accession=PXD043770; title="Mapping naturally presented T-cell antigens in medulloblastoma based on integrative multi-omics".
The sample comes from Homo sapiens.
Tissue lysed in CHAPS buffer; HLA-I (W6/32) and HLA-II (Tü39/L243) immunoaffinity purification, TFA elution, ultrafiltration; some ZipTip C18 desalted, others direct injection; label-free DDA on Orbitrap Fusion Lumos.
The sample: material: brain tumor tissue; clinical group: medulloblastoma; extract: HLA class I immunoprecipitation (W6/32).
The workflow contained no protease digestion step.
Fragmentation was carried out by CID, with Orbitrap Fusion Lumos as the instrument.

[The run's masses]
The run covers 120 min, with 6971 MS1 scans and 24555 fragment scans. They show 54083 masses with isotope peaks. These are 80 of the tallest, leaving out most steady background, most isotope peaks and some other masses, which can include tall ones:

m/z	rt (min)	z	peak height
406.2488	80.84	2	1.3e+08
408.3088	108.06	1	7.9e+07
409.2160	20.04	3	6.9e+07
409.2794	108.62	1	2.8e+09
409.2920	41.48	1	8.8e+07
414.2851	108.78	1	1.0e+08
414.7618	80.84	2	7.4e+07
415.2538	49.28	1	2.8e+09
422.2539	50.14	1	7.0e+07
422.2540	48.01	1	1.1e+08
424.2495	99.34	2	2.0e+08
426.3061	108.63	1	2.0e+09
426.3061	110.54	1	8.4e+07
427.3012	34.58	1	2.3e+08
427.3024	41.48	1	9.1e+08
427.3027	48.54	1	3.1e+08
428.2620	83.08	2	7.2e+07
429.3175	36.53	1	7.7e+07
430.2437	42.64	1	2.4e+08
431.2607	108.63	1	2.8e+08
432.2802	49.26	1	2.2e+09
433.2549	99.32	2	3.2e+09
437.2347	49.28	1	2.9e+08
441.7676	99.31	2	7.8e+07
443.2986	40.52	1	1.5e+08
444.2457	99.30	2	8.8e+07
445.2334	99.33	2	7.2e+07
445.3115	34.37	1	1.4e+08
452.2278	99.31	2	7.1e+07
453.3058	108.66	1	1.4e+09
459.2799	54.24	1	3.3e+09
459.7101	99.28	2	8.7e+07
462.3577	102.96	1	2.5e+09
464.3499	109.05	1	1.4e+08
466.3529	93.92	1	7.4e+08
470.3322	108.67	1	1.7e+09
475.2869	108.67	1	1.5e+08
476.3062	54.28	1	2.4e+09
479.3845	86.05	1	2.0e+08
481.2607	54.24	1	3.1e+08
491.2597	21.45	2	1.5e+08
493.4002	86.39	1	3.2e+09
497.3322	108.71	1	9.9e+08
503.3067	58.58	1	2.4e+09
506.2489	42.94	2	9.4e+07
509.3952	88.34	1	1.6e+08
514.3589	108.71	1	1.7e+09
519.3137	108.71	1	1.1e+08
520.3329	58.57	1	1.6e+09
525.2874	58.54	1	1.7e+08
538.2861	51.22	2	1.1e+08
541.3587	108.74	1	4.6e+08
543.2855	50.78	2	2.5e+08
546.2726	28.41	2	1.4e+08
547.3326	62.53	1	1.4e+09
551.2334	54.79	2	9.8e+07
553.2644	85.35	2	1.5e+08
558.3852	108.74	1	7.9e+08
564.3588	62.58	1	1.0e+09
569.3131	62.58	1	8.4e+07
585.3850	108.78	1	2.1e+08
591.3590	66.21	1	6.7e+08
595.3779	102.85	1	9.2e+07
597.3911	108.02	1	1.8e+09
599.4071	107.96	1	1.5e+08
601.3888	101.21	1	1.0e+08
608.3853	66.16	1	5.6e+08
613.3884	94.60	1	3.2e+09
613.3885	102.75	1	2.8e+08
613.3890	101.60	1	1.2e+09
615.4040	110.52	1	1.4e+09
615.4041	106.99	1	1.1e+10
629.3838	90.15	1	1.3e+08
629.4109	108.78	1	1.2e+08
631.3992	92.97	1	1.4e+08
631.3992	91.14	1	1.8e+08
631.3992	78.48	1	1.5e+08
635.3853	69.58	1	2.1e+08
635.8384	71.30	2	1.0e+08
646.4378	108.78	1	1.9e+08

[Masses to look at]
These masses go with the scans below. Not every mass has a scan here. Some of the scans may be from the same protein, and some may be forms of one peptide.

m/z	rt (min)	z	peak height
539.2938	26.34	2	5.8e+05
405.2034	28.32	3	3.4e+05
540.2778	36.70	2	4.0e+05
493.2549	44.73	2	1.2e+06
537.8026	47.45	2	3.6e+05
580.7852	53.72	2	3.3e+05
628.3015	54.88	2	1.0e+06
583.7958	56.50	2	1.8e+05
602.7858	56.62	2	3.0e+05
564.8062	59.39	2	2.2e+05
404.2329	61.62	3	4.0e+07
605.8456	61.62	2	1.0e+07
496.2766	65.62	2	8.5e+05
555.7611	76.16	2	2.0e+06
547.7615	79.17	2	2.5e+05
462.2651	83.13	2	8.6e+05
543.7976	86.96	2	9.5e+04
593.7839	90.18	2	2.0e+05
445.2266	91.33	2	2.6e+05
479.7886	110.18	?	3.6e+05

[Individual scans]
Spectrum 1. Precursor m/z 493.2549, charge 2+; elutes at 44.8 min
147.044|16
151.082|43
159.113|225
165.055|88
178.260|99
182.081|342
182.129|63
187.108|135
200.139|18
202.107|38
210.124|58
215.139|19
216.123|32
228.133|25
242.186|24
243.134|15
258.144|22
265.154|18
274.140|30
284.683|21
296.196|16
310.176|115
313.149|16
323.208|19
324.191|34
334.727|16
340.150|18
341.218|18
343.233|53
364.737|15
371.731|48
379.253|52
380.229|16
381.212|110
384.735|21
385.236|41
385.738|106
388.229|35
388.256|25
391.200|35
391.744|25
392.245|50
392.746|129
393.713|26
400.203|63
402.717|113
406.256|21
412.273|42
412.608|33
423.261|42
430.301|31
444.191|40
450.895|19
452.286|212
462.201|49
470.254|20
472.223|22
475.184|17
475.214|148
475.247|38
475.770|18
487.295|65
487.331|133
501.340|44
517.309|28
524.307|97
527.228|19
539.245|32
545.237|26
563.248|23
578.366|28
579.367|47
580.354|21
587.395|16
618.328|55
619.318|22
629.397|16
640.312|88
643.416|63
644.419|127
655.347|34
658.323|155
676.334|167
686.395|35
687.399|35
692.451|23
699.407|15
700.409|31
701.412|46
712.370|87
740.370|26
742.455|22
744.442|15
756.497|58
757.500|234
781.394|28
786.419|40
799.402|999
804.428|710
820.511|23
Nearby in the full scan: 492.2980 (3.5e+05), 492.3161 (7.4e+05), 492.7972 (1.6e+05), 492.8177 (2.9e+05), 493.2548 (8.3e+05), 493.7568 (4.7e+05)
Fragment assignments: 159.11 a2, 182.08 y1, 187.11 b2, 215.14 internal TL, 242.19 internal LK, 274.14 b3, 310.18 y2, 313.15 b4-H2O, 343.23 internal TLK, 391.20 y7-H2O^2, 393.71 b8-H2O^2, 400.20 y7^2, 402.72 b8^2, 423.26 y3, 444.19 b5-H2O, 462.20 b5, 524.31 y4, 545.24 b6-H2O, 563.25 b6, 655.35 y5, 658.32 b7-H2O, 676.33 b7, 712.37 y6, 781.39 y7-H2O, 786.42 b8-H2O, 799.40 y7, 804.43 b8
Likeliest peptide: SVSGMTLKY
Certainty: almost certain, 99%
Runners-up: none
Source protein: Zinc finger MYM-type protein 4 (ZMYM4, Q5VZL5)

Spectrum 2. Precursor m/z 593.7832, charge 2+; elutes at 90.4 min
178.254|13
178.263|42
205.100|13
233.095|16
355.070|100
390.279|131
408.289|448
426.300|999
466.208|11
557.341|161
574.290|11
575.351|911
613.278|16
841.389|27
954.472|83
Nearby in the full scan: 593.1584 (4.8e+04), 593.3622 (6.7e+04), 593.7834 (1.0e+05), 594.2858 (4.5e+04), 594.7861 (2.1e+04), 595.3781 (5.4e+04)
Fragment assignments: 205.10 a2, 233.10 b2, 466.21 y3, 574.29 b5, 613.28 y4, 841.39 y6, 954.47 y7
Likeliest peptide: TMLDLFFHY
Certainty: highly likely, 90%
Runners-up: none
Source protein: Serine/threonine-protein phosphatase 6 regulatory subunit 1 (PPP6R1, Q9UPN7)

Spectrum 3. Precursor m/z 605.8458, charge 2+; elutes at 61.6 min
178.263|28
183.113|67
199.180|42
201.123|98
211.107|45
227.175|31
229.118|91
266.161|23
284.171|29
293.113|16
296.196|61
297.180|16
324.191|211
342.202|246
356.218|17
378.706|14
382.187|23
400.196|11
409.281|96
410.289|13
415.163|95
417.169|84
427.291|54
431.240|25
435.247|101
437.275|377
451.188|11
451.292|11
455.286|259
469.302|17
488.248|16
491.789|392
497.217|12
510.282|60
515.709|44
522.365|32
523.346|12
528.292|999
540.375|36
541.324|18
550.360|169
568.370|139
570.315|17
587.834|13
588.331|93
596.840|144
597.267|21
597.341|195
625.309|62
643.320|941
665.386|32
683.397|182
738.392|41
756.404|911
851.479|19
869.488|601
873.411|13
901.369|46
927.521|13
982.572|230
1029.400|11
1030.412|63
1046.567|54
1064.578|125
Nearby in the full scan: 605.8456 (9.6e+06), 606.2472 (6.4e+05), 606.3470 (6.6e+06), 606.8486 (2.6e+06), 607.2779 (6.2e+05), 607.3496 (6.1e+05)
Fragment assignments: 199.18 internal IL-CO, 201.12 a2, 211.11 b2-H2O, 227.18 internal IL, 229.12 b2, 266.16 y2-H2O, 284.17 y2, 324.19 b3-H2O, 342.20 b3, 378.71 y6^2, 382.19 internal PFH, 427.29 a4, 431.24 y3, 435.25 y7^2, 437.28 b4-H2O, 455.29 b4, 491.79 y8^2, 497.22 internal DPFH, 510.28 y4-H2O, 528.29 y4, 540.38 a5, 541.32 y9^2, 550.36 b5-H2O, 568.37 b5, 596.84 precursor-H2O^2, 597.34 precursor-H2O^2 iso1, 625.31 y5-H2O, 643.32 y5, 665.39 b6-H2O, 683.40 b6, 738.39 y6-H2O, 756.40 y6, 851.48 y7-H2O, 869.49 y7, 927.52 b8, 982.57 y8, 1046.57 b9-H2O, 1064.58 b9
Likeliest peptide: EVILIDPFHK
Certainty: almost certain, 99%
Runners-up: none
Source protein: Large ribosomal subunit protein eL15 (RPL15, P61313)

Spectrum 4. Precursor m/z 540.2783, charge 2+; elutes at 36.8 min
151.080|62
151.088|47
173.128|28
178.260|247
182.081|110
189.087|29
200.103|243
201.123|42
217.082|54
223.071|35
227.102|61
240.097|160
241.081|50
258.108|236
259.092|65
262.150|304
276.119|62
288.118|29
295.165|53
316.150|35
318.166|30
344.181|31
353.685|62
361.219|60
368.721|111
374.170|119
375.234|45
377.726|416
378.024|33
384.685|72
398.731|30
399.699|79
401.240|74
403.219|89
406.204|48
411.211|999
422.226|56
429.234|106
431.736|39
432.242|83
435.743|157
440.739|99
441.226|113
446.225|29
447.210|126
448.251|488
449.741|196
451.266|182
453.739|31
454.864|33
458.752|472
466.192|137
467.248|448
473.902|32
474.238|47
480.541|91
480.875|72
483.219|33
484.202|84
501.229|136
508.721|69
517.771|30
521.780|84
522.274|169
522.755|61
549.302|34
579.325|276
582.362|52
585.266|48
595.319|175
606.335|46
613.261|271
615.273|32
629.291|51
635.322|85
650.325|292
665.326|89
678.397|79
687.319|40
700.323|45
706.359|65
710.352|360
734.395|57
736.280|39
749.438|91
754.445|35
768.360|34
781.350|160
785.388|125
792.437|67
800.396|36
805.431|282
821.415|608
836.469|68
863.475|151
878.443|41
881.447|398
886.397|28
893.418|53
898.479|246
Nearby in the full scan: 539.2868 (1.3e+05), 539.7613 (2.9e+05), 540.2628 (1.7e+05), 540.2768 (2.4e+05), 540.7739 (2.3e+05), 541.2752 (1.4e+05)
Fragment assignments: 182.08 y1, 189.09 a2, 217.08 b2, 288.12 b3, 295.17 y2, 384.69 b7-NH3^2, 432.24 y7^2, 440.74 b8-H2O^2, 441.23 b8-NH3^2, 449.74 b8^2, 451.27 y3, 483.22 b5-H2O, 484.20 b5-NH3, 501.23 b5, 579.33 y4, 629.29 b6, 678.40 y5, 768.36 b7-NH3, 785.39 b7, 792.44 y6, 863.48 y7, 881.45 b8-NH3, 898.48 b8
Likeliest peptide: SEANVQRLY
Certainty: almost certain, 99%
Runners-up: none
Source protein: Kelch repeat and BTB domain-containing protein 7 (KBTBD7, Q8WVZ9)
Looks chimeric with: EQPEFSVSR, charge 2, m/z 539.76; its peaks: 258.11 b2, 262.15 y2, 361.22 y3, 448.25 y4, 595.32 y5, 821.42 y7

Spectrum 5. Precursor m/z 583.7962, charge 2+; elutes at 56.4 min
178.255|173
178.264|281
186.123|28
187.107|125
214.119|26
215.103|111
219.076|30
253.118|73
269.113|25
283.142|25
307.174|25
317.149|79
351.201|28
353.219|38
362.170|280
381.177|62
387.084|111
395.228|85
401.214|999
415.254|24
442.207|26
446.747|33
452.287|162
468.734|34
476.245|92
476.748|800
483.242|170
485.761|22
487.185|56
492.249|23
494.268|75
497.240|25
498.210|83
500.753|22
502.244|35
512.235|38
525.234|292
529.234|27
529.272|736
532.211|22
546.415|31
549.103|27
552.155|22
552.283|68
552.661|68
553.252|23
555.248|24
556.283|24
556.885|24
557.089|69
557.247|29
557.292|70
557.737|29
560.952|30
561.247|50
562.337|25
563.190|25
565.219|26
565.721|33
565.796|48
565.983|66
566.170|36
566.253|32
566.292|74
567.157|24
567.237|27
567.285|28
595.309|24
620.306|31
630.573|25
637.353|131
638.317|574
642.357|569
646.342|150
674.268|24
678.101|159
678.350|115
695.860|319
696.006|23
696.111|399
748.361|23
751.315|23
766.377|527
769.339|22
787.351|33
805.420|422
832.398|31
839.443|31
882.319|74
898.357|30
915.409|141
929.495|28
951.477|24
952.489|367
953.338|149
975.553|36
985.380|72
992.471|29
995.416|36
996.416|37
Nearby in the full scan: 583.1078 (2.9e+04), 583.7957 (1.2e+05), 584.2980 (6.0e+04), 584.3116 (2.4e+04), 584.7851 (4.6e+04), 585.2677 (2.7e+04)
Fragment assignments: 187.11 a2, 215.10 b2, 362.17 b3, 401.21 y3, 476.75 y7^2, 497.24 a4, 525.23 b4, 529.27 y4, 552.28 internal FYLQ, 620.31 b5-H2O, 638.32 b5, 642.36 y5, 748.36 b6-H2O, 766.38 b6, 805.42 y6, 952.49 y7, 992.47 b8
Likeliest peptide: DVFYLQPER
Certainty: almost certain, 99%
Runners-up: none
Source protein: Zinc finger MYM-type protein 4 (ZMYM4, Q5VZL5) (or a close relative)

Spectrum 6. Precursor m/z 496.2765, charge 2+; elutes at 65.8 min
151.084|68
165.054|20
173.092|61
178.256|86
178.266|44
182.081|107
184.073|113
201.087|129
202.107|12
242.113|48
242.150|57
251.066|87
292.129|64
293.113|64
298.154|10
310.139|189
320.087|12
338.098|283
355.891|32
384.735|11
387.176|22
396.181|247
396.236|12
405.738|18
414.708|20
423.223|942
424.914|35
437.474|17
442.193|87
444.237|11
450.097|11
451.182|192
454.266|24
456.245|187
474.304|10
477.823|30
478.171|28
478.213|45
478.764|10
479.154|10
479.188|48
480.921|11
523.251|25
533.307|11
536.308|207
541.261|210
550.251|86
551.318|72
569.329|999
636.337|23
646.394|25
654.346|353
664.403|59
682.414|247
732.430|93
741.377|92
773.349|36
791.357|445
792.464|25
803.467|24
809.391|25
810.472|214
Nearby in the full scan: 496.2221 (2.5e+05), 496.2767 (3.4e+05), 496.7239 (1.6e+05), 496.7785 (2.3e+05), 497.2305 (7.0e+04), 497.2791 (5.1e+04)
Fragment assignments: 173.09 internal TA, 182.08 y1, 242.11 b3-H2O, 242.15 internal LQ, 292.13 y2-H2O, 293.11 y2-NH3, 310.14 y2, 423.22 y3, 456.25 b5, 536.31 y4, 551.32 b6-H2O, 569.33 b6, 664.40 b7-H2O, 682.41 b7, 732.43 y6, 792.46 b8-H2O, 803.47 y7, 810.47 b8
Likeliest peptide: STAPVLLQY
Certainty: almost certain, 99%
Runners-up: none
Source protein: Reelin (RELN, P78509)

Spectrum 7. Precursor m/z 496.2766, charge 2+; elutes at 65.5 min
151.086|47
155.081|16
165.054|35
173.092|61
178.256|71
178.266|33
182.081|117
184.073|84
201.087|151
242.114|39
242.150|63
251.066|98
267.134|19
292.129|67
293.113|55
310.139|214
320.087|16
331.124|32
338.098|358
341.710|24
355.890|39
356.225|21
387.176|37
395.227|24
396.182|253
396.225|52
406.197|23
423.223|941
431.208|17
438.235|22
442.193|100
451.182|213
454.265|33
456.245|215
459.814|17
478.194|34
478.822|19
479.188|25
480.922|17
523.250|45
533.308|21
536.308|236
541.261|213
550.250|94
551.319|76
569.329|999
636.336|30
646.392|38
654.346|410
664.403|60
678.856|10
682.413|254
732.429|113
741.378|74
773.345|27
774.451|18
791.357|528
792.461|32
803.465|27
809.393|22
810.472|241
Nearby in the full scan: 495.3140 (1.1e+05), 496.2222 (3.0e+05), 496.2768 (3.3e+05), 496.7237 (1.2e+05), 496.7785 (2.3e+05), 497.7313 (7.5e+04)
The same precursor as scan 6 and at about the same time. The peaks in common include that scan's b7, b8, y1, y2, y3, y4, y6 and y7.
Fragment assignments: 155.08 internal TA-H2O, 173.09 internal TA, 182.08 y1, 242.11 b3-H2O, 242.15 internal LQ, 292.13 y2-H2O, 293.11 y2-NH3, 310.14 y2, 406.20 y3-NH3, 423.22 y3, 438.24 b5-H2O, 456.25 b5, 536.31 y4, 551.32 b6-H2O, 569.33 b6, 664.40 b7-H2O, 682.41 b7, 732.43 y6, 792.46 b8-H2O, 803.47 y7, 810.47 b8
Likeliest peptide: STAPVLLQY
Certainty: almost certain, 99%
Runners-up: none
Source protein: Reelin (RELN, P78509)

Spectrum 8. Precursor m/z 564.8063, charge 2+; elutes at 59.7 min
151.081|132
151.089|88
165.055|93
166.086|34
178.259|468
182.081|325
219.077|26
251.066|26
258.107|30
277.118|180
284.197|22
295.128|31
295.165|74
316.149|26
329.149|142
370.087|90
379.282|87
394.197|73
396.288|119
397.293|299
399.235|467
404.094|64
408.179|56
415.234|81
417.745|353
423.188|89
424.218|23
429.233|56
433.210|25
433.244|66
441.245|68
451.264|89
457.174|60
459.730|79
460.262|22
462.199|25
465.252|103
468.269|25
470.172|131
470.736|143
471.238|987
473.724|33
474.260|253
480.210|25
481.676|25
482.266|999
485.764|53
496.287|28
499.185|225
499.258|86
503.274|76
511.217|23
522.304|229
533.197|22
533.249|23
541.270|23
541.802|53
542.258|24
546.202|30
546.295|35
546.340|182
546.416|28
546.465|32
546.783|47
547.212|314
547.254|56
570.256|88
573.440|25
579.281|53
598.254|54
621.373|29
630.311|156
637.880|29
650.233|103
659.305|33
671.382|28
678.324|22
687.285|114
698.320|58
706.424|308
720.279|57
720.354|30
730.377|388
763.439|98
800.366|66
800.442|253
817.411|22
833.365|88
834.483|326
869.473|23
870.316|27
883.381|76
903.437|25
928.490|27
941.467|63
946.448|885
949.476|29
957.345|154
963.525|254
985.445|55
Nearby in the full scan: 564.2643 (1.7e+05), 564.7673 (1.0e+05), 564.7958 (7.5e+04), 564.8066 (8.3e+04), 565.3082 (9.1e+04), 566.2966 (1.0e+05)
Fragment assignments: 166.09 y1, 258.11 internal GAE, 277.12 y2-H2O, 295.13 y2, 399.24 b3, 417.75 b8^2, 423.19 y4, 482.27 b9^2, 496.29 b4, 706.42 b6, 730.38 y7, 763.44 b7, 834.48 b8, 963.53 b9
Likeliest peptide: RELPPLGAEF
Certainty: almost certain, 99%
Runners-up: none
Source protein: Transcription factor SOX-18 (SOX18, P35713)

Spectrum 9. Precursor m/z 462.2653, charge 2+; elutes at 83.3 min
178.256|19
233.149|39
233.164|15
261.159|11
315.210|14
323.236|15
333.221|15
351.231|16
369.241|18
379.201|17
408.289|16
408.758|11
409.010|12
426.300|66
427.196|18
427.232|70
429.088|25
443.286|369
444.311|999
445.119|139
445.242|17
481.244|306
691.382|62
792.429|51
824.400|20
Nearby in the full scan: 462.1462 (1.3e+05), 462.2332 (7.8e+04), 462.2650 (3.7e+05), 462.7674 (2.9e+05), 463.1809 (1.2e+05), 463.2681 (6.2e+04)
Fragment assignments: 233.15 y2, 233.16 a2, 261.16 b2, 443.29 y4, 481.24 b4, 691.38 b6, 792.43 b7
Likeliest peptide: FIGYPITL
Certainty: more likely than not, 75%
Runners-up: FLGYPITL [less likely, 25%]
I/L variants: identical fragment masses.
Source protein: Heat shock protein HSP 90-beta (HSP90AB1, P08238) (or a close relative)

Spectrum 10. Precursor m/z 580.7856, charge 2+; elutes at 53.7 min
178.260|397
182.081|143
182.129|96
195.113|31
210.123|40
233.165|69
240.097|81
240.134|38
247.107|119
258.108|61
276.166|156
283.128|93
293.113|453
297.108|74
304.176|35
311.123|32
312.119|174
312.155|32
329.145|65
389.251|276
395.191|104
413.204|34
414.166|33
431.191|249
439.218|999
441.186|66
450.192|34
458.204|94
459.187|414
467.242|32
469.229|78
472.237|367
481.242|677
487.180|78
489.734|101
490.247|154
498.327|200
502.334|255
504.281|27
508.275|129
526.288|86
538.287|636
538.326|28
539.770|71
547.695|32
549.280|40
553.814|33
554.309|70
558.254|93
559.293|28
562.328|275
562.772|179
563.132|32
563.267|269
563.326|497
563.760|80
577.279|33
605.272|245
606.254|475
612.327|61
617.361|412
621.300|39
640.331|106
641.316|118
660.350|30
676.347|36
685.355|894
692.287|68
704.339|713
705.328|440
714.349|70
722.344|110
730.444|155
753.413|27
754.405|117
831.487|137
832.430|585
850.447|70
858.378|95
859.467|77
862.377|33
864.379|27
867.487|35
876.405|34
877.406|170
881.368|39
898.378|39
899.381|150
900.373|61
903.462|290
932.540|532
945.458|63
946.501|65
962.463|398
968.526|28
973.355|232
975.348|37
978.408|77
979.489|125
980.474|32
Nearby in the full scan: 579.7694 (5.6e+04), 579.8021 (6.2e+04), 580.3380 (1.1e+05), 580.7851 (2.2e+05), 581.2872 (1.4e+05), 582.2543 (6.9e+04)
Fragment assignments: 182.08 y1, 240.10 b2-H2O, 258.11 b2, 293.11 y2-H2O, 311.12 y2, 312.12 b3-NH3, 329.15 b3, 439.22 y3, 458.20 b4-H2O, 459.19 b4-NH3, 481.24 b8-H2O^2, 490.25 b8^2, 504.28 internal FVKE, 538.29 y4, 605.27 b5-H2O, 606.25 b5-NH3, 685.36 y5, 704.34 b6-H2O, 705.33 b6-NH3, 722.34 b6, 832.43 y6, 850.45 b7, 903.46 y7, 962.46 b8-NH3, 979.49 b8
Likeliest peptide: QEAFFVKEY
Certainty: almost certain, 99%
Runners-up: none
Source protein: Dedicator of cytokinesis protein 4 (DOCK4, Q8N1I0)

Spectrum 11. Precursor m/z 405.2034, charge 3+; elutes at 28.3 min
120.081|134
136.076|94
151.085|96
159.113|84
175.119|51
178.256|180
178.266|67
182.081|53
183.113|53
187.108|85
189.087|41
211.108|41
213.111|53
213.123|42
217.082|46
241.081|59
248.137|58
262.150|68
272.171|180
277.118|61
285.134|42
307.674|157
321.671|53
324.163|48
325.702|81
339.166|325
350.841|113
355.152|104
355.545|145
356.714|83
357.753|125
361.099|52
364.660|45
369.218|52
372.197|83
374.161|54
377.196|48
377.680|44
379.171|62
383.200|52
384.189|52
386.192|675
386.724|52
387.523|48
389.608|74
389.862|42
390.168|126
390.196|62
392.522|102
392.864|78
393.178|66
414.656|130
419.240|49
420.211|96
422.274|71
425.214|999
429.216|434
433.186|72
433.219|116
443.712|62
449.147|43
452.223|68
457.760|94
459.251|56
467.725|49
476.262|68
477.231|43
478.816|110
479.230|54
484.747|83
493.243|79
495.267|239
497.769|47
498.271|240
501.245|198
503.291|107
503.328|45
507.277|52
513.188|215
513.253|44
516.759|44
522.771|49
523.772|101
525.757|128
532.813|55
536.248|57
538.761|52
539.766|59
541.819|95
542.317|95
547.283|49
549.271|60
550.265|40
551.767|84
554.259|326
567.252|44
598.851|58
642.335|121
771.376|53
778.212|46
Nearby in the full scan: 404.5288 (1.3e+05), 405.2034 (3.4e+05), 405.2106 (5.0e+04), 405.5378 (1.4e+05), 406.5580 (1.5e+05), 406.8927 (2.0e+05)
Fragment assignments: 120.08 immonium F, 136.08 immonium Y, 175.12 y1, 211.11 b2-H2O, 213.11 y3^2, 248.14 b4-H2O^2, 262.15 y2, 321.67 b5-H2O^2, 339.17 b3-H2O, 386.19 b6-H2O^2, 420.21 y6-H2O^2, 425.21 y3, 429.22 y6^2, 433.22 internal RFE, 467.73 b7-H2O^2, 493.24 y7^2, 495.27 b4-H2O, 536.25 y4-H2O, 554.26 y4, 642.34 b5-H2O, 771.38 b6-H2O
Likeliest peptide: EVQRFEYSR
Certainty: almost certain, 99%
Runners-up: none
Source protein: Dedicator of cytokinesis protein 1 (DOCK1, Q14185)

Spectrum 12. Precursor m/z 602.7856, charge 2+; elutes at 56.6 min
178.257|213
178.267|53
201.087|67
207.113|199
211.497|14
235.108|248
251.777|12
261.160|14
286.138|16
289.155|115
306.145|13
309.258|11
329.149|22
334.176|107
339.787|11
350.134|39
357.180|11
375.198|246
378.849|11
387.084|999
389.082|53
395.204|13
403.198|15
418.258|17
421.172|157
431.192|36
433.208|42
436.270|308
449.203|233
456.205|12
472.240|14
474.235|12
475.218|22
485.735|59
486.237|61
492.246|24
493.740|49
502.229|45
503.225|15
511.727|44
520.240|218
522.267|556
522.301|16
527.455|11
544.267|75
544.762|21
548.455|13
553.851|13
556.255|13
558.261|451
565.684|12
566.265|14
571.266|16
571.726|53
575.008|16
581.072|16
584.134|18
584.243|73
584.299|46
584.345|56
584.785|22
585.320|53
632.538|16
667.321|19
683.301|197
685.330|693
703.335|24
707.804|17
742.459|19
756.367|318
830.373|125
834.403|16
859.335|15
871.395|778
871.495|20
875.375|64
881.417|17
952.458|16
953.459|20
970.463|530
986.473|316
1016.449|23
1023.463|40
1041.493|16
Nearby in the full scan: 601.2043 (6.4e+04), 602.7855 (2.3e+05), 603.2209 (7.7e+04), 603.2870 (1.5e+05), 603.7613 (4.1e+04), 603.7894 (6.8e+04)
Fragment assignments: 201.09 y2-H2O, 207.11 a2, 235.11 b2, 286.14 internal AVD, 334.18 b3, 350.13 internal DAY, 357.18 internal AVDA, 375.20 y3, 431.19 b4-H2O, 449.20 b4, 485.74 y8^2, 486.24 y8^2 iso1, 492.25 a5, 493.74 b8^2, 502.23 b5-H2O, 520.24 b5, 522.27 y4, 558.26 b9^2, 667.32 y5-H2O, 683.30 b6, 685.33 y5, 756.37 y6, 830.37 b7, 871.40 y7, 952.46 y8-H2O, 970.46 y8, 986.47 b8, 1041.49 y9
Likeliest peptide: YAVDAYFREA
Certainty: almost certain, 99%
Runners-up: none
Source protein: SWI/SNF-related matrix-associated actin-dependent regulator of chromatin subfamily A member 5 (SMARCA5, O60264) (or a close relative)

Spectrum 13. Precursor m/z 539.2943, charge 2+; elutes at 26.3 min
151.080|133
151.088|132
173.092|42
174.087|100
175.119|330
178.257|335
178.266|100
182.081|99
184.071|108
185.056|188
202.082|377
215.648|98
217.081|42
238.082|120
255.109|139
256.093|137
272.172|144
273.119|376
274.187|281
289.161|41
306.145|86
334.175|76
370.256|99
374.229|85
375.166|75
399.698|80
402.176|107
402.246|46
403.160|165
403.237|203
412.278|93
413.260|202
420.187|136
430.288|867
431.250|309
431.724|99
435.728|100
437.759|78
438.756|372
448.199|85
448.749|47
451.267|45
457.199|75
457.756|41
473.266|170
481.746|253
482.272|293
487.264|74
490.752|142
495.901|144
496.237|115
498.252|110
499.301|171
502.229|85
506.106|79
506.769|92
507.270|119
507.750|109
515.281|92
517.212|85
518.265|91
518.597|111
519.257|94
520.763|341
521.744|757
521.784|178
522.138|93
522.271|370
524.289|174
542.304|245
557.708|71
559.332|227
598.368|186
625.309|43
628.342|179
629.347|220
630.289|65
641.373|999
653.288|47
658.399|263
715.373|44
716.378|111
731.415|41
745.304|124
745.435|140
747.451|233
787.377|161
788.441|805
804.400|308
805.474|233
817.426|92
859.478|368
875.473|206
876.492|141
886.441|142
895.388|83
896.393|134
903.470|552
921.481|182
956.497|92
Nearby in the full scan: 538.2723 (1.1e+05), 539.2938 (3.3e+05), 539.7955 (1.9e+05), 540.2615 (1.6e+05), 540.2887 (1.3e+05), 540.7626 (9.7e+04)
Fragment assignments: 174.09 a2, 175.12 y1, 184.07 b2-H2O, 185.06 b2-NH3, 202.08 b2, 255.11 b3-H2O, 256.09 b3-NH3, 273.12 b3, 274.19 y2, 306.15 internal SAF, 402.18 b4-H2O, 403.16 b4-NH3, 403.24 y6^2, 412.28 y3-H2O, 413.26 y3-NH3, 420.19 b4, 430.29 y3, 438.76 y7^2, 473.27 y8-H2O^2, 482.27 y8^2, 502.23 b5-NH3, 519.26 b5, 542.30 y4-NH3, 559.33 y4, 630.29 b6-H2O, 641.37 y5-NH3, 658.40 y5, 787.38 b7-NH3, 788.44 y6-NH3, 804.40 b7, 805.47 y6, 859.48 y7-NH3, 875.47 a8, 886.44 b8-NH3, 903.47 b8
Likeliest peptide: NSAFVERVR
Certainty: almost certain, 99%
Runners-up: none
Source protein: Heat shock protein HSP 90-beta (HSP90AB1, P08238) (or a close relative)

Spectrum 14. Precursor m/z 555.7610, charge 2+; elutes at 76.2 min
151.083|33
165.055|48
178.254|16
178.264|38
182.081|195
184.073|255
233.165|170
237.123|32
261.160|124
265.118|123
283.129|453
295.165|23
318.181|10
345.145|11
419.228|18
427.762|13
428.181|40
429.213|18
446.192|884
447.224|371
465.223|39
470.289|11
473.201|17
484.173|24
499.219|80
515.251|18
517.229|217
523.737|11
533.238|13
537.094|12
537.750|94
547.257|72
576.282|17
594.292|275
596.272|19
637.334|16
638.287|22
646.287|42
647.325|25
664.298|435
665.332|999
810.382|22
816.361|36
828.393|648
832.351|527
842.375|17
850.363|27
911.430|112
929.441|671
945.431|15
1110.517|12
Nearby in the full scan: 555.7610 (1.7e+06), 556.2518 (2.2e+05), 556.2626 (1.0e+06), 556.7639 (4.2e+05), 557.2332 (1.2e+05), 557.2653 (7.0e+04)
Fragment assignments: 182.08 y1, 233.17 a2, 261.16 b2, 265.12 y2-H2O, 283.13 y2, 318.18 b3, 419.23 a4, 428.18 y3-H2O, 429.21 b4-H2O, 446.19 y3, 447.22 b4, 499.22 y4-H2O, 517.23 y4, 576.28 b5-H2O, 594.29 b5, 637.33 a6, 646.29 y5-H2O, 647.33 b6-H2O, 664.30 y5, 665.33 b6, 810.38 b7-H2O, 828.39 b7, 832.35 y7-H2O, 850.36 y7, 911.43 b8-H2O, 929.44 b8, 945.43 y8-H2O, 1110.52 precursor
Likeliest peptide: FIGEFAYTY
Certainty: almost certain, 99%
Runners-up: none
Source protein: NAD(P)H dehydrogenase [quinone] 1 (NQO1, P15559)

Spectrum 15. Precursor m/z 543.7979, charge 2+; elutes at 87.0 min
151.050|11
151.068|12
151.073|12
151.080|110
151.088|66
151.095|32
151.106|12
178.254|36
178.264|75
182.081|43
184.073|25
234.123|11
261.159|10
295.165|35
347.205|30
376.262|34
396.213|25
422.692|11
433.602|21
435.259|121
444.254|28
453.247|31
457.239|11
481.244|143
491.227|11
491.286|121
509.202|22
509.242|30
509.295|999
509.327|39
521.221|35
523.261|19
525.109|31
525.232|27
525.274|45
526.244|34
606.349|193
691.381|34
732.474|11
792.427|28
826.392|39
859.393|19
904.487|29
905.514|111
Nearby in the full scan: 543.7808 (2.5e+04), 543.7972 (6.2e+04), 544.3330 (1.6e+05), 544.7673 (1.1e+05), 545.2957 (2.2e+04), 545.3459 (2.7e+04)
Fragment assignments: 182.08 y1, 261.16 b2, 295.17 y2, 396.21 y3, 453.25 a4, 481.24 b4, 491.29 y4-H2O, 509.30 y4, 606.35 y5, 691.38 b6, 792.43 b7, 905.51 b8
Likeliest peptide: FIGYPITLY
Certainty: more likely than not, 75%
Runners-up: FLGYPITLY [less likely, 25%]
I/L variants: identical fragment masses.
Source protein: Heat shock protein HSP 90-beta (HSP90AB1, P08238) (or a close relative)

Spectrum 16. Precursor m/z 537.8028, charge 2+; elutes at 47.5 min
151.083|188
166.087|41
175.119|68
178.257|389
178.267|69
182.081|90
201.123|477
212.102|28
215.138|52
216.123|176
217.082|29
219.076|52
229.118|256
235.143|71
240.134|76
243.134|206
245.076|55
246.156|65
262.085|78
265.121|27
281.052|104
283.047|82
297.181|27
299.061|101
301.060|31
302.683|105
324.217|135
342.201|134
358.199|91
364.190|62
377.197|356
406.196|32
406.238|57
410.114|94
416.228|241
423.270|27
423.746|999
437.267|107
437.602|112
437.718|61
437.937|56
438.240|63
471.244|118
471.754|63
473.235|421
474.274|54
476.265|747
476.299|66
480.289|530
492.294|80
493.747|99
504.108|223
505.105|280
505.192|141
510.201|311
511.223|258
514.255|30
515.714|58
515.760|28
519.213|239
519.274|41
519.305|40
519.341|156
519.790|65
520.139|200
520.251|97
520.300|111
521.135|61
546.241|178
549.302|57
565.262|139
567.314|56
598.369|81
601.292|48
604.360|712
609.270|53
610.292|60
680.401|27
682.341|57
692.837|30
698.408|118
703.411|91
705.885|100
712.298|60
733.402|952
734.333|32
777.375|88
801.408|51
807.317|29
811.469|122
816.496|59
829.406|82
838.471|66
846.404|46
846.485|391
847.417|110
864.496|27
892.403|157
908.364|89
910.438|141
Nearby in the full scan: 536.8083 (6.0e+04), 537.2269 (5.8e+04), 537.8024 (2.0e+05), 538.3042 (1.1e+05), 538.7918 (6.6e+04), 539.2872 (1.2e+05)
Fragment assignments: 175.12 y1, 201.12 a2, 215.14 internal IE-CO, 229.12 b2, 243.13 internal IE, 246.16 y2, 302.68 y5^2, 342.20 b3, 358.20 y6-H2O^2, 377.20 y3, 423.75 y7^2, 471.24 b4, 476.27 y4, 480.29 y8^2, 604.36 y5, 680.40 b6-H2O, 698.41 b6, 733.40 y6, 846.49 y7
Likeliest peptide: DIIEKVMAR
Certainty: almost certain, 99%
Runners-up: none
Source protein: Tuberin (TSC2, P49815)
Looks chimeric with: DEFDGKVTY, charge 2, m/z 537.24; its peaks: 182.08 y1, 245.08 b2, 567.31 y5, 682.34 y6, 829.41 y7, 892.40 b8

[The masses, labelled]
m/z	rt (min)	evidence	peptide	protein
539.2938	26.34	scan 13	NSAFVERVR	HSP90AB1 (or a close relative)
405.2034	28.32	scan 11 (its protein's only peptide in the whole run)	EVQRFEYSR	DOCK1 (rests on one peptide)
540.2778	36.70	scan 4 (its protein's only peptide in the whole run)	SEANVQRLY	KBTBD7 (rests on one peptide)
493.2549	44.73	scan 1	SVSGMTLKY	ZMYM4
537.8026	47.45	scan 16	DIIEKVMAR	TSC2
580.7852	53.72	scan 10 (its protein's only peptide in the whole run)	QEAFFVKEY	DOCK4 (rests on one peptide)
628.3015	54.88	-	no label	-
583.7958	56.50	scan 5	DVFYLQPER	ZMYM4 (or a close relative)
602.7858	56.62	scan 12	YAVDAYFREA	SMARCA5 (or a close relative)
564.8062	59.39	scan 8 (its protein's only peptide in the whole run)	RELPPLGAEF	SOX18 (rests on one peptide)
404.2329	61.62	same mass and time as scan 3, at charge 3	EVILIDPFHK	RPL15
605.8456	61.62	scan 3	EVILIDPFHK	RPL15
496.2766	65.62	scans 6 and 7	STAPVLLQY	RELN
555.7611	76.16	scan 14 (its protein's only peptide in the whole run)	FIGEFAYTY	NQO1 (rests on one peptide)
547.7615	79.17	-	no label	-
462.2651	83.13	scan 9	FIGYPITL (I or L uncertain)	HSP90AB1 (or a close relative)
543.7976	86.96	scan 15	FIGYPITLY (I or L uncertain)	HSP90AB1 (or a close relative)
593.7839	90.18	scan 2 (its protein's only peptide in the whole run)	TMLDLFFHY	PPP6R1 (rests on one peptide)
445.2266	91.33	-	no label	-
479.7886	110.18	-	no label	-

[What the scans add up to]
- Scans 1 and 5: 2 peptides of Zinc finger MYM-type protein 4 (ZMYM4, Q5VZL5). These scans cover residues 1199-1207 and 1489-1497 of its 1548 residues. 1 of the peptides could also come from a close relative.
- Scans 9, 13 and 15: 3 peptides of Heat shock protein HSP 90-beta (HSP90AB1, P08238). These scans cover residues 208-216 and 496-504 of its 724 residues. Each could also come from a close relative.